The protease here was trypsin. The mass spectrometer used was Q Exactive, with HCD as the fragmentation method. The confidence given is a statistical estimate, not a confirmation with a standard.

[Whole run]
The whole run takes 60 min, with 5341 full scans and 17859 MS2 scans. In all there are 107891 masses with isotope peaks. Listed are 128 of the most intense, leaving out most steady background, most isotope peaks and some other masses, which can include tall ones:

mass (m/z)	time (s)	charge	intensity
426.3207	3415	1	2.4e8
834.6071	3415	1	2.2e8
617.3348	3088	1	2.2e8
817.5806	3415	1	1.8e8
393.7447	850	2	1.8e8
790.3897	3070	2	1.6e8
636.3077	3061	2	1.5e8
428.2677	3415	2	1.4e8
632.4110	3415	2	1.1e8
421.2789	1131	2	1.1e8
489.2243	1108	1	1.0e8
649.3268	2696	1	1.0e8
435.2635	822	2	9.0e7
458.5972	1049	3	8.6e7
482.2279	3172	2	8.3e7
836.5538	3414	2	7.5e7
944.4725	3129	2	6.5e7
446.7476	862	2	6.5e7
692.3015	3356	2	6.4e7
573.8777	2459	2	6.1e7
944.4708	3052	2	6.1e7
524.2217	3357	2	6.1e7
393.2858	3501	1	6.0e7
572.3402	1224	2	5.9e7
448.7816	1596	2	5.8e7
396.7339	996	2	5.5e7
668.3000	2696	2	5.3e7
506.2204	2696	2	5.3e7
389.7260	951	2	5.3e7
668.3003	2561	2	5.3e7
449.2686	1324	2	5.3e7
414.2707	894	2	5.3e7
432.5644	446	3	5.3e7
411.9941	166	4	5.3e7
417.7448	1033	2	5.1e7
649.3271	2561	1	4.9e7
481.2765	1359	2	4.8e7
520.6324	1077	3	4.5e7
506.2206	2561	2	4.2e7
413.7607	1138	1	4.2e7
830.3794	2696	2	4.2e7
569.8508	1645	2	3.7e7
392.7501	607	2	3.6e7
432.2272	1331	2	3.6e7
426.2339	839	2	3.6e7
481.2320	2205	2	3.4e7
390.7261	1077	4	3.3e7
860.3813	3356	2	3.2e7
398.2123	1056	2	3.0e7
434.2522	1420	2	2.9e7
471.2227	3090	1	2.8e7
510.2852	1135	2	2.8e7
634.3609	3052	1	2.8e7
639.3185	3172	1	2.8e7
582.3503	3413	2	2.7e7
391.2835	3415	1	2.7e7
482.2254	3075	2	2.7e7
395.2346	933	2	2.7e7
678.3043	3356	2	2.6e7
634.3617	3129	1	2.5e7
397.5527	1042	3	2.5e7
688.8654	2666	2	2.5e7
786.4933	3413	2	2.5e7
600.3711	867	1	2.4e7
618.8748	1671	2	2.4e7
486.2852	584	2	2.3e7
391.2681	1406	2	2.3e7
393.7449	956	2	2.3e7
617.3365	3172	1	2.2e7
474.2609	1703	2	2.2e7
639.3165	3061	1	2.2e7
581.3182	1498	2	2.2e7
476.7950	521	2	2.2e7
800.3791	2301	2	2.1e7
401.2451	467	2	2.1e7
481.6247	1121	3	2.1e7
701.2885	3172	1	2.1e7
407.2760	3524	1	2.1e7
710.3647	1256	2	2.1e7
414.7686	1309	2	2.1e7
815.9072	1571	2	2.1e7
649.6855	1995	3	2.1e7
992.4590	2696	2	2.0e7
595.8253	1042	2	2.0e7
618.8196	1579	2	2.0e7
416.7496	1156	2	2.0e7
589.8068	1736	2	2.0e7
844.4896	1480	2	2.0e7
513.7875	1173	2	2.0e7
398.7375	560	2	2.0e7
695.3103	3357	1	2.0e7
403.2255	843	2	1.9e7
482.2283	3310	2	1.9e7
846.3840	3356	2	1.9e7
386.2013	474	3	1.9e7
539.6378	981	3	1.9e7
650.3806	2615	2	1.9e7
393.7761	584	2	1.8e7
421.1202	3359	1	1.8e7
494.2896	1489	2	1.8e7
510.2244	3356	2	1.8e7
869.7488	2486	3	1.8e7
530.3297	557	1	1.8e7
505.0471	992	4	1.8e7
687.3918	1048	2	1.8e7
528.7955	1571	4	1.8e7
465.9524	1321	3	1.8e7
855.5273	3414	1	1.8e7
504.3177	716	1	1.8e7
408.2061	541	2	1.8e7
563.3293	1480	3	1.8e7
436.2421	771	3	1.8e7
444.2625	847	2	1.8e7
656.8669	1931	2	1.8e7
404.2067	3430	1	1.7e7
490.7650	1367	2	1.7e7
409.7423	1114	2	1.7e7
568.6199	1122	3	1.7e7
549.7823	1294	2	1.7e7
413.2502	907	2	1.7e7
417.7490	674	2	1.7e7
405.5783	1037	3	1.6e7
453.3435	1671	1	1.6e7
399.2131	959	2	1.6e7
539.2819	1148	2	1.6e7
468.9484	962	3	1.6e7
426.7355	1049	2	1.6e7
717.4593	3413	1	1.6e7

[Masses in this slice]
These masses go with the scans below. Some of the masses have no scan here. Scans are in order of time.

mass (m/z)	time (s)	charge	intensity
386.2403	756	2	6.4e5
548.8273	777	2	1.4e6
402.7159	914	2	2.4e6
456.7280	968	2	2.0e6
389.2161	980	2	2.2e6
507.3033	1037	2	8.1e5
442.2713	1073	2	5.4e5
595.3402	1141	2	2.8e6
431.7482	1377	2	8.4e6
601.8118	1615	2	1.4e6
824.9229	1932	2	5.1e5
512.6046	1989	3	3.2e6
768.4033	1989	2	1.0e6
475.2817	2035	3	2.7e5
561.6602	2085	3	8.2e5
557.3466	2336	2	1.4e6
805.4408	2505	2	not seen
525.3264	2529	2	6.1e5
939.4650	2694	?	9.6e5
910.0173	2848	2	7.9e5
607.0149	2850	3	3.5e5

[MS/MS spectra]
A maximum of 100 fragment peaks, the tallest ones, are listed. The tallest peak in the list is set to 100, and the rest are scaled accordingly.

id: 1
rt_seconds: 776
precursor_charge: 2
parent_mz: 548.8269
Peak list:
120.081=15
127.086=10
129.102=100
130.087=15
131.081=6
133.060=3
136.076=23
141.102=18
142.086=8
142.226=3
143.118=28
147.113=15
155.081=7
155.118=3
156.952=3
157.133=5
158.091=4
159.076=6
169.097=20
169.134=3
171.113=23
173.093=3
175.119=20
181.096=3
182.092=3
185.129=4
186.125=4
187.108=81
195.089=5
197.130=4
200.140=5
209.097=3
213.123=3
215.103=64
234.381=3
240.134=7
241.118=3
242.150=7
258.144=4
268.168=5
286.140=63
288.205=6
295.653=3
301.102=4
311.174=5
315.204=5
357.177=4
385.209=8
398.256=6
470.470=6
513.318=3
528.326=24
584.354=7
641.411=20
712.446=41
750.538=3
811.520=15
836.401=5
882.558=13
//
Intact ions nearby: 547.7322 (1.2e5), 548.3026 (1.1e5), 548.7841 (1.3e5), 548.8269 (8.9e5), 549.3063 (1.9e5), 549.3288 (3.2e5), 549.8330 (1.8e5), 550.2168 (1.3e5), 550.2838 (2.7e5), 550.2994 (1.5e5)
What each peak is: 147.113 is y_1; 315.204 is y_3; 528.326 is y_5; 641.411 is y_6; 712.446 is y_7; 811.520 is y_8; 882.558 is y_9; 215.103 is b_2; 286.140 is b_3; 385.209 is b_4; 129.102 is y_1-H2O; 130.087 is y_1-NH3; 200.140 is y_2-H2O; 187.108 is a_2; 258.144 is a_3; 141.102 is int(PA-CO); 143.118 is int(VA-CO); 157.133 is int(AL-CO); 169.097 is int(PA); 171.113 is int(VA); 185.129 is int(AL); 242.150 is int(AVA)
Leading candidate: DVAVALGRPAK [very high]

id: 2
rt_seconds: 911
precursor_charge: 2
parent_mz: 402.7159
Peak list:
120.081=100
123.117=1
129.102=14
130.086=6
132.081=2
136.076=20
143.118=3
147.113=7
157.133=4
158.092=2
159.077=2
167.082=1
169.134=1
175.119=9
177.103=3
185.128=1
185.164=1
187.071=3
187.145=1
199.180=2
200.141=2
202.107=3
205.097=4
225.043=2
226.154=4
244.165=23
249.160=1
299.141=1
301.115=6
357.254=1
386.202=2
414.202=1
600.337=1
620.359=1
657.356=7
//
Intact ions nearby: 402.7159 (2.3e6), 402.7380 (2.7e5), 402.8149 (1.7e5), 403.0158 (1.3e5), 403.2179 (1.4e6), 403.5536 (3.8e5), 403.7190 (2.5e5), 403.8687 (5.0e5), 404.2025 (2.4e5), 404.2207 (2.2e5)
What each peak is: 147.113 is y_1; 244.165 is y_2; 600.337 is y_5; 657.356 is y_6; 205.097 is b_2; 129.102 is y_1-H2O; 130.086 is y_1-NH3; 226.154 is y_2-H2O; 177.103 is a_2; 159.077 is int(GE-CO); 187.071 is int(GE); 301.115 is int(GEN); 120.081 is imm F
Leading candidate: FGENLPK [very high]

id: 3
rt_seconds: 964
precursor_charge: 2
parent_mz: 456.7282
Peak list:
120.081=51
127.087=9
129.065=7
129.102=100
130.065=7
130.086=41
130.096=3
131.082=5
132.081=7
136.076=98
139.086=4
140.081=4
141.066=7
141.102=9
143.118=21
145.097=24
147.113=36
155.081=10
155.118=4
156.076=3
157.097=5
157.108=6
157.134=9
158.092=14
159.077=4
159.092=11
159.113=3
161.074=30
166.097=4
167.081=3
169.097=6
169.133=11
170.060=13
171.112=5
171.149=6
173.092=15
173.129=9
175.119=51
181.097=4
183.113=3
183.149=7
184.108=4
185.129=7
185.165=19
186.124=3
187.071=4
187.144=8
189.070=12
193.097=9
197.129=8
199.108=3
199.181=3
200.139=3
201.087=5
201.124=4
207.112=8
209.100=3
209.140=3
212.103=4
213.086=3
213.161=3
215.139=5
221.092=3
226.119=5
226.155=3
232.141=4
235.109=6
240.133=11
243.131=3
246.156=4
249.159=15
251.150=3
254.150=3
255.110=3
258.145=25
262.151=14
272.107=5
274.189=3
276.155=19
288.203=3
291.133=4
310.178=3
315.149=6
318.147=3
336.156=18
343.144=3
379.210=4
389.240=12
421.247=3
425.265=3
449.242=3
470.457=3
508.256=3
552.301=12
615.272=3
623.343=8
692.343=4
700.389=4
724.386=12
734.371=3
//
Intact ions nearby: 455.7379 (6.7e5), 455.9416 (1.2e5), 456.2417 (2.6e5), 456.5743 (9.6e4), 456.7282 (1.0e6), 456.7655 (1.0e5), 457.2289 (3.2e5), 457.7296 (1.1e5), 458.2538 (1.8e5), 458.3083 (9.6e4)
What each peak is: 147.113 is y_1; 276.155 is y_2; 389.240 is y_3; 552.301 is y_4; 623.343 is y_5; 724.386 is y_6; 189.070 is b_2; 129.102 is y_1-H2O; 130.086 is y_1-NH3; 258.145 is y_2-H2O; 272.107 is b_3-H2O; 343.144 is b_4-H2O; 161.074 is a_2; 318.147 is int(TAY-H2O); 336.156 is int(TAY); 449.242 is int(TAYI); 136.076 is imm Y
Leading candidate: GMTAYIEK [very high]

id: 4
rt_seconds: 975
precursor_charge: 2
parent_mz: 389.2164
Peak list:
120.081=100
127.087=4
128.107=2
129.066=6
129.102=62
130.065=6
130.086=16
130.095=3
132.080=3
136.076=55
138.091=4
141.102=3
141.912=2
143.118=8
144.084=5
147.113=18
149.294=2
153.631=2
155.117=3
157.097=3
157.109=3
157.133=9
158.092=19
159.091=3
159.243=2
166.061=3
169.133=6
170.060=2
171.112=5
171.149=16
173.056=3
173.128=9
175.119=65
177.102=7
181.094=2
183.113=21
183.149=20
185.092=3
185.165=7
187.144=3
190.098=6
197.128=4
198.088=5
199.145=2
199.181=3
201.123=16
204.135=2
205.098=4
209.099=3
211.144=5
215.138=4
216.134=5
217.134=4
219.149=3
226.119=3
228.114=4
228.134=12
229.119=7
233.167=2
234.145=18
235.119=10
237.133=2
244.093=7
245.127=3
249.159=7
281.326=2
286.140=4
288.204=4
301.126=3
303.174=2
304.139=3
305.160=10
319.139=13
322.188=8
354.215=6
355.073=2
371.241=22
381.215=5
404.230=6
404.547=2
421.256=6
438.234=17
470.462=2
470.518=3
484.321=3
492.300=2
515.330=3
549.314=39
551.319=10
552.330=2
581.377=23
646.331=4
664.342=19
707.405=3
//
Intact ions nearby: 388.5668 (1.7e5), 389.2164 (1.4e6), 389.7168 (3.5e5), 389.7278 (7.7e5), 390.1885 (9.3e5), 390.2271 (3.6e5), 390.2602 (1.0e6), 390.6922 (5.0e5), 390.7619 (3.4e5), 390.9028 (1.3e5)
What each peak is: 175.119 is y_1; 421.256 is y_3; 549.314 is y_5; 664.342 is y_6; 229.119 is b_2; 286.140 is b_3; 157.109 is y_1-H2O; 158.092 is y_1-NH3; 404.230 is y_3-NH3; 646.331 is y_6-H2O; 201.123 is a_2; 244.093 is int(DGA); 120.081 is imm F
Leading candidate: IDGAFVR [high]

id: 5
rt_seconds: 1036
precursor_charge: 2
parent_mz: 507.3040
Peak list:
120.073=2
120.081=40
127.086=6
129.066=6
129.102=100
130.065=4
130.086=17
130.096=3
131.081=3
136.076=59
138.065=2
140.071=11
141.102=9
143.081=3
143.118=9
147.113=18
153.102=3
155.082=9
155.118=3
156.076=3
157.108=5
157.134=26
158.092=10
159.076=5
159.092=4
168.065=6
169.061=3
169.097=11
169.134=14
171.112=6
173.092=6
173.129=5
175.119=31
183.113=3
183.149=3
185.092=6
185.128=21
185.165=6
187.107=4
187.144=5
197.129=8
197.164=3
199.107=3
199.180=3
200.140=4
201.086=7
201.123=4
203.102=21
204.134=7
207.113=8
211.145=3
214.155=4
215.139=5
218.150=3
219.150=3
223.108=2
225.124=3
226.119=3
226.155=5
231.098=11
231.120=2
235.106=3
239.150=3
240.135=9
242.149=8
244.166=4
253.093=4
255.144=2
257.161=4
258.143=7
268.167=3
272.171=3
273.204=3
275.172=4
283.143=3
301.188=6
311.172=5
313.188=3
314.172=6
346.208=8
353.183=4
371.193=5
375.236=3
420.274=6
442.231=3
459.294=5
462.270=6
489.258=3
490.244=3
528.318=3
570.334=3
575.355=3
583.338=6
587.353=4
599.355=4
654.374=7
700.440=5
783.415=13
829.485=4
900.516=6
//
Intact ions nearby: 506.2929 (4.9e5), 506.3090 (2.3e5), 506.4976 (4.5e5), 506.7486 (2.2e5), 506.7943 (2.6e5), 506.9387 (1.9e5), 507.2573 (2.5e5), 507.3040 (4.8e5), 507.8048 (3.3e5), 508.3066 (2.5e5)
What each peak is: 147.113 is y_1; 275.172 is y_2; 346.208 is y_3; 459.294 is y_4; 587.353 is y_5; 700.440 is y_6; 829.485 is y_7; 900.516 is y_8; 185.128 is b_2; 314.172 is b_3; 129.102 is y_1-H2O; 130.086 is y_1-NH3; 257.161 is y_2-H2O; 258.143 is y_2-NH3; 570.334 is y_5-NH3; 157.134 is a_2
Leading candidate: IAEIQLAQK [very high]

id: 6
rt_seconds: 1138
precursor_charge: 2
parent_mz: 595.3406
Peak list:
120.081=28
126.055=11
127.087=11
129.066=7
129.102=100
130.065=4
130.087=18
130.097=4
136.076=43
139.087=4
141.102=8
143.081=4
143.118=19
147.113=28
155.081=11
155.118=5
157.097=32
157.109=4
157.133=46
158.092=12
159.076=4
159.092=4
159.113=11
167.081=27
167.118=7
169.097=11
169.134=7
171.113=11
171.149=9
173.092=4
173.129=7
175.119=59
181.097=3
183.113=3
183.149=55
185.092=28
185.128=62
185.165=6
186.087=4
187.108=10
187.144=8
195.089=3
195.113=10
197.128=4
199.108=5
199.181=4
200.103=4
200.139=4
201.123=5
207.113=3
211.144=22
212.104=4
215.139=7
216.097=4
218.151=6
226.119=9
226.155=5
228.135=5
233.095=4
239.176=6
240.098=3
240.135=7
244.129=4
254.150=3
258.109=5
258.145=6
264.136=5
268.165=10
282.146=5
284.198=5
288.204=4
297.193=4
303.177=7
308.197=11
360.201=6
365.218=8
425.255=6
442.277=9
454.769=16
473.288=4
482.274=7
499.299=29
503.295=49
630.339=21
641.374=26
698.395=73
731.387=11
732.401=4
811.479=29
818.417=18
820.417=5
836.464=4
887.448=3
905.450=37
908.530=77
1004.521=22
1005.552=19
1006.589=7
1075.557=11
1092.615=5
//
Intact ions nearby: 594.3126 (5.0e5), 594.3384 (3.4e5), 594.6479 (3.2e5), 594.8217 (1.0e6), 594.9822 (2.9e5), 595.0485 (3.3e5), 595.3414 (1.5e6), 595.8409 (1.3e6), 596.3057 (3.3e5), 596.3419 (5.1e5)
What each peak is: 175.119 is y_1; 303.177 is y_2; 360.201 is y_3; 473.288 is y_4; 641.374 is y_6; 698.395 is y_7; 811.479 is y_8; 908.530 is y_9; 454.769 is y_9²⁺; 503.295 is y_10²⁺; 1092.615 is y_11; 185.092 is b_2; 282.146 is b_3; 157.109 is y_1-H2O; 158.092 is y_1-NH3; 167.081 is b_2-H2O; 264.136 is b_3-H2O; 157.097 is a_2; 254.150 is a_3; 226.119 is int(GPA); 268.165 is int(PIG); 308.197 is int(PPI); 365.218 is int(PPIG)
Leading candidate: PSPPIGPALGQR [very high]

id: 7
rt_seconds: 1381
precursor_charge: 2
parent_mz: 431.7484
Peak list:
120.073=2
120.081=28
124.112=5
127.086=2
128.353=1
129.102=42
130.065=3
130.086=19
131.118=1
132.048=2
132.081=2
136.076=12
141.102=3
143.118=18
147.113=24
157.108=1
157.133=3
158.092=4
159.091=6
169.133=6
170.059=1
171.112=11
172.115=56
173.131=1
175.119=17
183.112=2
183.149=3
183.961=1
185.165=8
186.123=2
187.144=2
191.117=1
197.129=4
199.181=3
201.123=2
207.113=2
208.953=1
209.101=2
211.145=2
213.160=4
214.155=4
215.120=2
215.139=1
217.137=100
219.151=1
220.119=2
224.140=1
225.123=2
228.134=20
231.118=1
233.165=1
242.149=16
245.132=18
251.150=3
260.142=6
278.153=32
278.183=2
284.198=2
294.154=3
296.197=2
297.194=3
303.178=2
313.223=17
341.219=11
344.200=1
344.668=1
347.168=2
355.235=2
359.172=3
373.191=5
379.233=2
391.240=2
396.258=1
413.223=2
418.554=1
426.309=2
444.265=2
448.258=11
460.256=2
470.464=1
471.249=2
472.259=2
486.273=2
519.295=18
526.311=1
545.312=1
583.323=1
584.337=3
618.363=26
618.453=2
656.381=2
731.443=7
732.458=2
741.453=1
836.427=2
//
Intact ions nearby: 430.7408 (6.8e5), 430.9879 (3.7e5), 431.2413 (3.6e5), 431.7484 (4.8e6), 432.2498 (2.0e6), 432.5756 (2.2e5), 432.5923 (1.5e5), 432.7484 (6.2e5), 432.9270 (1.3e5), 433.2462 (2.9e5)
What each peak is: 147.113 is y_1; 278.153 is y_2; 391.240 is y_3; 448.258 is y_4; 519.295 is y_5; 618.363 is y_6; 731.443 is y_7; 245.132 is b_2; 344.200 is b_3; 472.259 is b_5; 129.102 is y_1-H2O; 130.086 is y_1-NH3; 260.142 is y_2-H2O; 217.137 is a_2; 444.265 is a_5; 228.134 is int(VAG); 242.149 is int(AGI); 284.198 is int(LVA); 341.219 is int(LVAG); 373.191 is int(AGIM)
Leading candidate: MLVAGIMK [very high]

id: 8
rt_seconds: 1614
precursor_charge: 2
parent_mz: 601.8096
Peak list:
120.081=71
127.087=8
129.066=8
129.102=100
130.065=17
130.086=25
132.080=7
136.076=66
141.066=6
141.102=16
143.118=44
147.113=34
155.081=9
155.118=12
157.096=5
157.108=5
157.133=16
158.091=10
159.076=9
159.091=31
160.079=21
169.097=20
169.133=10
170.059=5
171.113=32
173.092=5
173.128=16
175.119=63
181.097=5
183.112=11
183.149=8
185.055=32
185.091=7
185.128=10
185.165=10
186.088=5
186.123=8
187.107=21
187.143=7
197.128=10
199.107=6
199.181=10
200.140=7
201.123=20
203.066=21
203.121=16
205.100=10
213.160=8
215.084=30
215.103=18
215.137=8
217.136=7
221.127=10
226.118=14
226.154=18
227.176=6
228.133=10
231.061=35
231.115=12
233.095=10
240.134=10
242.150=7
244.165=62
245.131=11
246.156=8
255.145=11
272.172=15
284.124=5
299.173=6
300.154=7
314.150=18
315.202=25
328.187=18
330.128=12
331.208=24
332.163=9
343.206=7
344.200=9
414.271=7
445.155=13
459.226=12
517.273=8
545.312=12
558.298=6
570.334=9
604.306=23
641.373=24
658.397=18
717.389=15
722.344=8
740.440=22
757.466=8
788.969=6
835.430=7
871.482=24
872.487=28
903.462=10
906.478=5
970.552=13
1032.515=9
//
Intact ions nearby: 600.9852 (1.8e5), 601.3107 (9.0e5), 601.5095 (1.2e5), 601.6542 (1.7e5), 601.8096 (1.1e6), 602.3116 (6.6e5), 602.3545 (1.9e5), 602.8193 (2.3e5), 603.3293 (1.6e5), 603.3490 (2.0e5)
What each peak is: 147.113 is y_1; 244.165 is y_2; 315.202 is y_3; 414.271 is y_4; 545.312 is y_5; 658.397 is y_6; 757.466 is y_7; 872.487 is y_8; 231.061 is b_2; 330.128 is b_3; 445.155 is b_4; 129.102 is y_1-H2O; 130.086 is y_1-NH3; 226.154 is y_2-H2O; 641.373 is y_6-NH3; 740.440 is y_7-NH3; 203.066 is a_2; 328.187 is int(DVI); 344.200 is int(VIM); 459.226 is int(DVIM)
Leading candidate: DDVDVIMVAPK via the M+1 peak [very high]

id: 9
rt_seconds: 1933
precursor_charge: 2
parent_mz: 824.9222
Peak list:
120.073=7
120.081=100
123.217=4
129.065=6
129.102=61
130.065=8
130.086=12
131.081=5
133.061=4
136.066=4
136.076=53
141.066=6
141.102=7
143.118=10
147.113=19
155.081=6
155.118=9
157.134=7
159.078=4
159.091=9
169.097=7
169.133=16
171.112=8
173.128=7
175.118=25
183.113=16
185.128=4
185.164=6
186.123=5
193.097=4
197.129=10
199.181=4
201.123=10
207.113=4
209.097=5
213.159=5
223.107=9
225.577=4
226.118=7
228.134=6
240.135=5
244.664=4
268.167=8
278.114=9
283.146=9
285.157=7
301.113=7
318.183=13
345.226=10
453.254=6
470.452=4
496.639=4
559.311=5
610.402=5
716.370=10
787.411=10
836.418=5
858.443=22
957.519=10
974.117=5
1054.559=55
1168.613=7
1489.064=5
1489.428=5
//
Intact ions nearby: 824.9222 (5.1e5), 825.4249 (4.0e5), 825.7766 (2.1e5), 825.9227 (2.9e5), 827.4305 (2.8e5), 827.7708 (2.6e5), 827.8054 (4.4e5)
What each peak is: 175.118 is y_1; 345.226 is y_3; 716.370 is y_7; 787.411 is y_8; 858.443 is y_9; 957.519 is y_10; 1054.559 is y_11; 1168.613 is y_12; 171.112 is b_2; 318.183 is b_3; 143.118 is a_2; 129.065 is int(AG); 169.133 is int(PV-CO); 197.129 is int(PV); 268.167 is int(PVA); 278.114 is int(YN); 120.081 is imm F; 136.076 is imm Y
Leading candidate: IGFYNPVAAGNAEGLR [very high]

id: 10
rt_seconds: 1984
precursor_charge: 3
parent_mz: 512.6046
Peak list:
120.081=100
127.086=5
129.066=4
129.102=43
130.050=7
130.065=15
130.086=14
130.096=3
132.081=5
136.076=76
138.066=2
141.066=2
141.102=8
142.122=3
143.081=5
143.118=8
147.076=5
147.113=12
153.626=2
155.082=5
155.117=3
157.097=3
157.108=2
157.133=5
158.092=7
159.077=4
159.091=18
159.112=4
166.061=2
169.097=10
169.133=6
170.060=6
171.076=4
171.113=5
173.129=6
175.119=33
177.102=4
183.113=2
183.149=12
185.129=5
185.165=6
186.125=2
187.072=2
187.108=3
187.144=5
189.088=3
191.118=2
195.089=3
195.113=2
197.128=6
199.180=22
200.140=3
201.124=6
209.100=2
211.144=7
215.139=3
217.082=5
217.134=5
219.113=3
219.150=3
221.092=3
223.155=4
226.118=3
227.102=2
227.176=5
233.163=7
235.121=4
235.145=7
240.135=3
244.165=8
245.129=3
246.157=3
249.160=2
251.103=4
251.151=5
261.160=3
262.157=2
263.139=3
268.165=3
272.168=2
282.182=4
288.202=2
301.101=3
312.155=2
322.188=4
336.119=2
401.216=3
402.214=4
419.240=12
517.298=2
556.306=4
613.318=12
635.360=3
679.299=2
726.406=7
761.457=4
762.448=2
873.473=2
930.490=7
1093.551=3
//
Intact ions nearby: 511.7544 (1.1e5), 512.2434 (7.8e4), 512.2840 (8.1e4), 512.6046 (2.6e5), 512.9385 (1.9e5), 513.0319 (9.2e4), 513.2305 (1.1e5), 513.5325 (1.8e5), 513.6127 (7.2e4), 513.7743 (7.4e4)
What each peak is: 175.119 is y_1; 322.188 is y_2; 419.240 is y_3; 556.306 is y_4; 613.318 is y_5; 726.406 is y_6; 873.473 is y_7; 930.490 is y_8; 1093.551 is y_9; 227.176 is b_2; 157.108 is y_1-H2O; 158.092 is y_1-NH3; 402.214 is y_3-NH3; 199.180 is a_2; 143.118 is int(IG-CO); 171.113 is int(IG); 187.144 is int(LT-CO); 189.088 is int(TD-CO); 195.089 is int(GH); 197.128 is int(LT-H2O); 215.139 is int(LT); 217.082 is int(TD); 217.134 is int(PF-CO); 221.092 is int(YG); 233.163 is int(FI-CO); 235.121 is int(HP); 245.129 is int(PF); 261.160 is int(FI); 336.119 is int(DYG); 120.081 is imm F; 136.076 is imm Y
Leading candidate: ILTDYGFIGHPFR [very high]

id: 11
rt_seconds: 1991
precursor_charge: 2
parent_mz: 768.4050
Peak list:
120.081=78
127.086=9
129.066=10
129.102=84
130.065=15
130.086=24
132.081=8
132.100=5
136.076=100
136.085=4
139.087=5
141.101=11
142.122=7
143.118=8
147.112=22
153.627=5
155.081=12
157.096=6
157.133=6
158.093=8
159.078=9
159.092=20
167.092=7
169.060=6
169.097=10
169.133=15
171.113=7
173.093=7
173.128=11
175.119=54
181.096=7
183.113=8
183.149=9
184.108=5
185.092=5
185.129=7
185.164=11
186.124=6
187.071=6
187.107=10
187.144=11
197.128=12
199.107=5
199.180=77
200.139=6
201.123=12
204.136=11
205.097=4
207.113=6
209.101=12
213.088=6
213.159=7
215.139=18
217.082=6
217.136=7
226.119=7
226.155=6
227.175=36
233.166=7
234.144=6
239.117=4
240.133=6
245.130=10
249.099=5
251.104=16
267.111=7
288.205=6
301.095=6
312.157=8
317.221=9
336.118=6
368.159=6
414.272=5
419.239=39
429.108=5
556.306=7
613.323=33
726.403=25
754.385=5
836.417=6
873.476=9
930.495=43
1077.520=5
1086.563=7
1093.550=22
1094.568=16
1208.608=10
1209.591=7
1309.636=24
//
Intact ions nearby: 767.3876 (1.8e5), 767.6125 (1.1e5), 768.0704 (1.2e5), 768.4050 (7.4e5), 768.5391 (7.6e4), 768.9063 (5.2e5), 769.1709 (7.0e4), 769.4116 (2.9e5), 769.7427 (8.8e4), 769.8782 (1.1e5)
The same neutral mass as scan 10, at another charge and at about the same time. Recurring here: scan 10's y_1, y_3, y_4, y_5, y_6, y_7, y_8 and y_9.
What each peak is: 175.119 is y_1; 419.239 is y_3; 556.306 is y_4; 613.323 is y_5; 726.403 is y_6; 873.476 is y_7; 930.495 is y_8; 1093.550 is y_9; 1309.636 is y_11; 227.175 is b_2; 158.093 is y_1-NH3; 199.180 is a_2; 143.118 is int(IG-CO); 171.113 is int(IG); 187.144 is int(LT-CO); 197.128 is int(LT-H2O); 205.097 is int(GF); 215.139 is int(LT); 217.082 is int(TD); 245.130 is int(PF); 336.118 is int(DYG); 368.159 is int(YGF); 120.081 is imm F; 136.076 is imm Y
Leading candidate: ILTDYGFIGHPFR [very high]

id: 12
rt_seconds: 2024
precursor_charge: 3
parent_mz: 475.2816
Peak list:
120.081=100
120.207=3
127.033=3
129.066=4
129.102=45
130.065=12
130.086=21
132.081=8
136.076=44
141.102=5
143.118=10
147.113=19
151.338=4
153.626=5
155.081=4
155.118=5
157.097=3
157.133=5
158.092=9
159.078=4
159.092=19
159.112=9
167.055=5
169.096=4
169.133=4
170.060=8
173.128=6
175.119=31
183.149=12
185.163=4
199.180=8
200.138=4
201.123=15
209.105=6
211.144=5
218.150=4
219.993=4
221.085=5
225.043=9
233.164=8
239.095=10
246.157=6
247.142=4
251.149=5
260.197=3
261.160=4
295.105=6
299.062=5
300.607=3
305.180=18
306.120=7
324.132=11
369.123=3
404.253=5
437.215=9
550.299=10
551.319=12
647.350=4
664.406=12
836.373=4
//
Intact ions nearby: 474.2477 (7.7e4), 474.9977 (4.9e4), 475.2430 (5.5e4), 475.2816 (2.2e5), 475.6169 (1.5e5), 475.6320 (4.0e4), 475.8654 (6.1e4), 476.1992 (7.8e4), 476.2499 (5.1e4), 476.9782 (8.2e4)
What each peak is: 147.113 is y_1; 218.150 is y_2; 305.180 is y_3; 404.253 is y_4; 551.319 is y_5; 664.406 is y_6; 324.132 is b_3; 437.215 is b_4; 550.299 is b_5; 647.350 is b_6; 129.102 is y_1-H2O; 130.086 is y_1-NH3; 200.138 is y_2-H2O; 201.123 is y_2-NH3; 306.120 is b_3-H2O; 159.078 is a_2; 183.149 is int(IP-CO); 211.144 is int(IP); 233.164 is int(LF-CO); 247.142 is int(FV); 251.149 is int(HL); 261.160 is int(LF); 120.081 is imm F
Leading candidate: EGHLIPILFVSAK [very high]

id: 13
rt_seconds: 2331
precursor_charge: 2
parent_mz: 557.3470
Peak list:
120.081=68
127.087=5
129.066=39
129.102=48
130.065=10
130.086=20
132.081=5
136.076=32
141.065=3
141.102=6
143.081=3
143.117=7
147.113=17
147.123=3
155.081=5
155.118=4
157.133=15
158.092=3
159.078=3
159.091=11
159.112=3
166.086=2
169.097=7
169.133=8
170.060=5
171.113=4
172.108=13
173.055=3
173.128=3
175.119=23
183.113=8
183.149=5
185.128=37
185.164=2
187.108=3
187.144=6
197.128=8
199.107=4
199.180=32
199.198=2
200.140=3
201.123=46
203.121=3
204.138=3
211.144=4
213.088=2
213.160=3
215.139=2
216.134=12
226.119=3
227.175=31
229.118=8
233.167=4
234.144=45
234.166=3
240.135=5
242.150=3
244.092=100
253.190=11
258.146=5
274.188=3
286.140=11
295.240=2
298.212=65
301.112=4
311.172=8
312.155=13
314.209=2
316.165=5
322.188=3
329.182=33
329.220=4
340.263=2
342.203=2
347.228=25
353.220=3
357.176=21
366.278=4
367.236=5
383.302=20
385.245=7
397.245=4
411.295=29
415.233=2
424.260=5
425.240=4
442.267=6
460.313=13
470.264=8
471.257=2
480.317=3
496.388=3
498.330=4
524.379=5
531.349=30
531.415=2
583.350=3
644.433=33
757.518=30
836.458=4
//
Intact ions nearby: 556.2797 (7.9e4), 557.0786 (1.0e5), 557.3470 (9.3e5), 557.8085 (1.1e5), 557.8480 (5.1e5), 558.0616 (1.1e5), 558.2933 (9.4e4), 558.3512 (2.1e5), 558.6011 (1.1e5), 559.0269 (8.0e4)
What each peak is: 147.113 is y_1; 234.144 is y_2; 347.228 is y_3; 460.313 is y_4; 531.349 is y_5; 644.433 is y_6; 757.518 is y_7; 129.066 is b_2; 244.092 is b_3; 357.176 is b_4; 470.264 is b_5; 583.350 is b_6; 129.102 is y_1-H2O; 130.086 is y_1-NH3; 216.134 is y_2-H2O; 329.220 is y_3-H2O; 314.209 is y_6-NH3²⁺; 329.182 is a_4; 442.267 is a_5; 286.140 is int(GDI); 298.212 is int(IIA); 342.203 is int(DII); 385.245 is int(ALIS); 411.295 is int(IIIA)
Leading candidate: AGDIIIALISK [very high]

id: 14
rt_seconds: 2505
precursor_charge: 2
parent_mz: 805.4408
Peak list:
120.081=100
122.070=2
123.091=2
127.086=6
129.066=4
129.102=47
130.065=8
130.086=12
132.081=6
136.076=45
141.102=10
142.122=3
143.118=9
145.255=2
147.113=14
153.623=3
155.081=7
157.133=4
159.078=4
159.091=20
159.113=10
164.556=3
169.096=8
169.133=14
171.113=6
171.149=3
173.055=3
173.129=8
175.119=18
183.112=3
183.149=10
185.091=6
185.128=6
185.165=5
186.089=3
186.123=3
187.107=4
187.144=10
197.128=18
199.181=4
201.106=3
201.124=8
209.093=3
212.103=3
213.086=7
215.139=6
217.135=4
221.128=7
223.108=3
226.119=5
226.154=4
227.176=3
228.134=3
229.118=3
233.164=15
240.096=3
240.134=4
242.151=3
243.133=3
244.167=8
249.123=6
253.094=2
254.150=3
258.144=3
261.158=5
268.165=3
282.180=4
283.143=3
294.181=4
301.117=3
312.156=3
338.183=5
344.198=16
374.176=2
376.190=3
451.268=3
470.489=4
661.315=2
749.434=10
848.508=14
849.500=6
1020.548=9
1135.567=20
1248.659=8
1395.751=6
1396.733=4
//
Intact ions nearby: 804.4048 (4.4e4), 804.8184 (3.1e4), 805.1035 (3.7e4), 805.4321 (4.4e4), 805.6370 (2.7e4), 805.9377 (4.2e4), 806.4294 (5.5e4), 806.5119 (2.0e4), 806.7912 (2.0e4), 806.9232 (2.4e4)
What each peak is: 175.119 is y_1; 338.183 is y_2; 451.268 is y_3; 749.434 is y_6; 848.508 is y_7; 1020.548 is y_9; 1135.567 is y_10; 1248.659 is y_11; 1395.751 is y_12; 215.139 is b_2; 197.128 is b_2-H2O; 344.198 is b_3-H2O; 187.144 is a_2; 173.055 is int(DG); 186.089 is int(GQ); 199.181 is int(LL-CO); 201.124 is int(ID-CO); 221.128 is int(TF-CO); 227.176 is int(LL); 229.118 is int(ID); 233.164 is int(FI-CO); 242.151 is int(QL); 249.123 is int(TF); 261.158 is int(FI); 376.190 is int(FID); 120.081 is imm F; 136.076 is imm Y
Leading candidate: ITFIDGDVGQLLYR [high]

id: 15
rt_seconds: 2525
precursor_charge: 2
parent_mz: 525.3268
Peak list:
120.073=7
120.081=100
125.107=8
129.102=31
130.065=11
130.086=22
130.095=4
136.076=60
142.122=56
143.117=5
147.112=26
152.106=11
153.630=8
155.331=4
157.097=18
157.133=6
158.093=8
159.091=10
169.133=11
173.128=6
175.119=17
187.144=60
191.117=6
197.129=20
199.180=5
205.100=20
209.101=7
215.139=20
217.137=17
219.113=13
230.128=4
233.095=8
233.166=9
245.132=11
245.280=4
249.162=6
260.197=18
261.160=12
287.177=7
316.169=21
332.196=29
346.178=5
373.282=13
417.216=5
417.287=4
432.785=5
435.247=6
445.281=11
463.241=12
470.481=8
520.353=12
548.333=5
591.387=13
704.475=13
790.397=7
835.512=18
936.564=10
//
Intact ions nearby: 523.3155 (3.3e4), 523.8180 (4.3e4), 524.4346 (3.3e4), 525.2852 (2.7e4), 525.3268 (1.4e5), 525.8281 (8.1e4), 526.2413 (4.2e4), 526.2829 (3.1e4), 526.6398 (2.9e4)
What each peak is: 147.112 is y_1; 260.197 is y_2; 373.282 is y_3; 520.353 is y_4; 591.387 is y_5; 704.475 is y_6; 835.512 is y_7; 936.564 is y_8; 215.139 is b_2; 346.178 is b_3; 129.102 is y_1-H2O; 130.086 is y_1-NH3; 197.129 is b_2-H2O; 187.144 is a_2; 191.117 is int(AF-CO); 205.100 is int(TM-CO); 217.137 is int(ML-CO); 219.113 is int(AF); 233.095 is int(TM); 233.166 is int(FI-CO); 245.132 is int(ML); 261.160 is int(FI); 316.169 is int(MLA); 332.196 is int(LAF); 417.216 is int(TMLA); 445.281 is int(LAFI); 463.241 is int(MLAF); 120.081 is imm F
Leading candidate: LTMLAFIIK [low] or LTMLAFLIK [low]
The I/L forms fit the peaks equally well.

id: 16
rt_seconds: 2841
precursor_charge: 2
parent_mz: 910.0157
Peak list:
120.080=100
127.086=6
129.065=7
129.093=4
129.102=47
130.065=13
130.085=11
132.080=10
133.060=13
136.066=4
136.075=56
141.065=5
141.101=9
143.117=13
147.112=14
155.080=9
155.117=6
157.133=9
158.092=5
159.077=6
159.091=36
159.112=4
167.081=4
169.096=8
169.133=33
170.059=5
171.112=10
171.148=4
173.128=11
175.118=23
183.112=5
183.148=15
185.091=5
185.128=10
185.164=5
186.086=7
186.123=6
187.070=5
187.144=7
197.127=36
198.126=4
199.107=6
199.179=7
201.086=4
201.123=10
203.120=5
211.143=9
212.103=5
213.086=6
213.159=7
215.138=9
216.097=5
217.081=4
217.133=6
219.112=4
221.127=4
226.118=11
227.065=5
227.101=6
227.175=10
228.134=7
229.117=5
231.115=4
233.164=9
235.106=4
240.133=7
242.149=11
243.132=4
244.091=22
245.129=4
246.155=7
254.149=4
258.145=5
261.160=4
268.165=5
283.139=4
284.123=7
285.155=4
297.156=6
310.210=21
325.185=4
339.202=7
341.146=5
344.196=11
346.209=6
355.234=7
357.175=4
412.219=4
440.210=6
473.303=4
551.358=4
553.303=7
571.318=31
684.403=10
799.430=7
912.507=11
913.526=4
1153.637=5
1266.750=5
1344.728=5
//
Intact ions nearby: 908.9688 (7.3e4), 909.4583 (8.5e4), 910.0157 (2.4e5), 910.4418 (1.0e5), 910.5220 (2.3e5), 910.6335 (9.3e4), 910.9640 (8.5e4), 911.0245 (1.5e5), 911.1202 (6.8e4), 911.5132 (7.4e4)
What each peak is: 147.112 is y_1; 346.209 is y_3; 571.318 is y_5; 684.403 is y_6; 799.430 is y_7; 912.507 is y_8; 1153.637 is y_10; 1266.750 is y_11; 244.091 is b_2; 341.146 is b_3; 440.210 is b_4; 553.303 is b_5; 129.102 is y_1-H2O; 130.085 is y_1-NH3; 258.145 is y_2-NH3; 227.065 is b_2-NH3; 216.097 is a_2; 412.219 is a_4
Leading candidate: DQPVILQLLDLPQAQK [very high]

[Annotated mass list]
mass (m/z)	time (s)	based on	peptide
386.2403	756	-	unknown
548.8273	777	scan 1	DVAVALGRPAK
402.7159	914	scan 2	FGENLPK
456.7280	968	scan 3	GMTAYIEK
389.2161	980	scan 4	IDGAFVR
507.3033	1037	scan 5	IAEIQLAQK
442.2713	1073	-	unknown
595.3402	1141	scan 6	PSPPIGPALGQR
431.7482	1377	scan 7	MLVAGIMK
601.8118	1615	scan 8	DDVDVIMVAPK via the M+1 peak
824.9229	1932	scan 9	IGFYNPVAAGNAEGLR
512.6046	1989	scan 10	ILTDYGFIGHPFR
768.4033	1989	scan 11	ILTDYGFIGHPFR
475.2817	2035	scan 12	EGHLIPILFVSAK
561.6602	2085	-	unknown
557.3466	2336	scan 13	AGDIIIALISK
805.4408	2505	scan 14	ITFIDGDVGQLLYR
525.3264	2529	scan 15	LTMLAFIIK (I or L uncertain)
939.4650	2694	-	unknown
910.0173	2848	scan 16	DQPVILQLLDLPQAQK
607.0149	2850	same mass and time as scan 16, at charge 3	DQPVILQLLDLPQAQK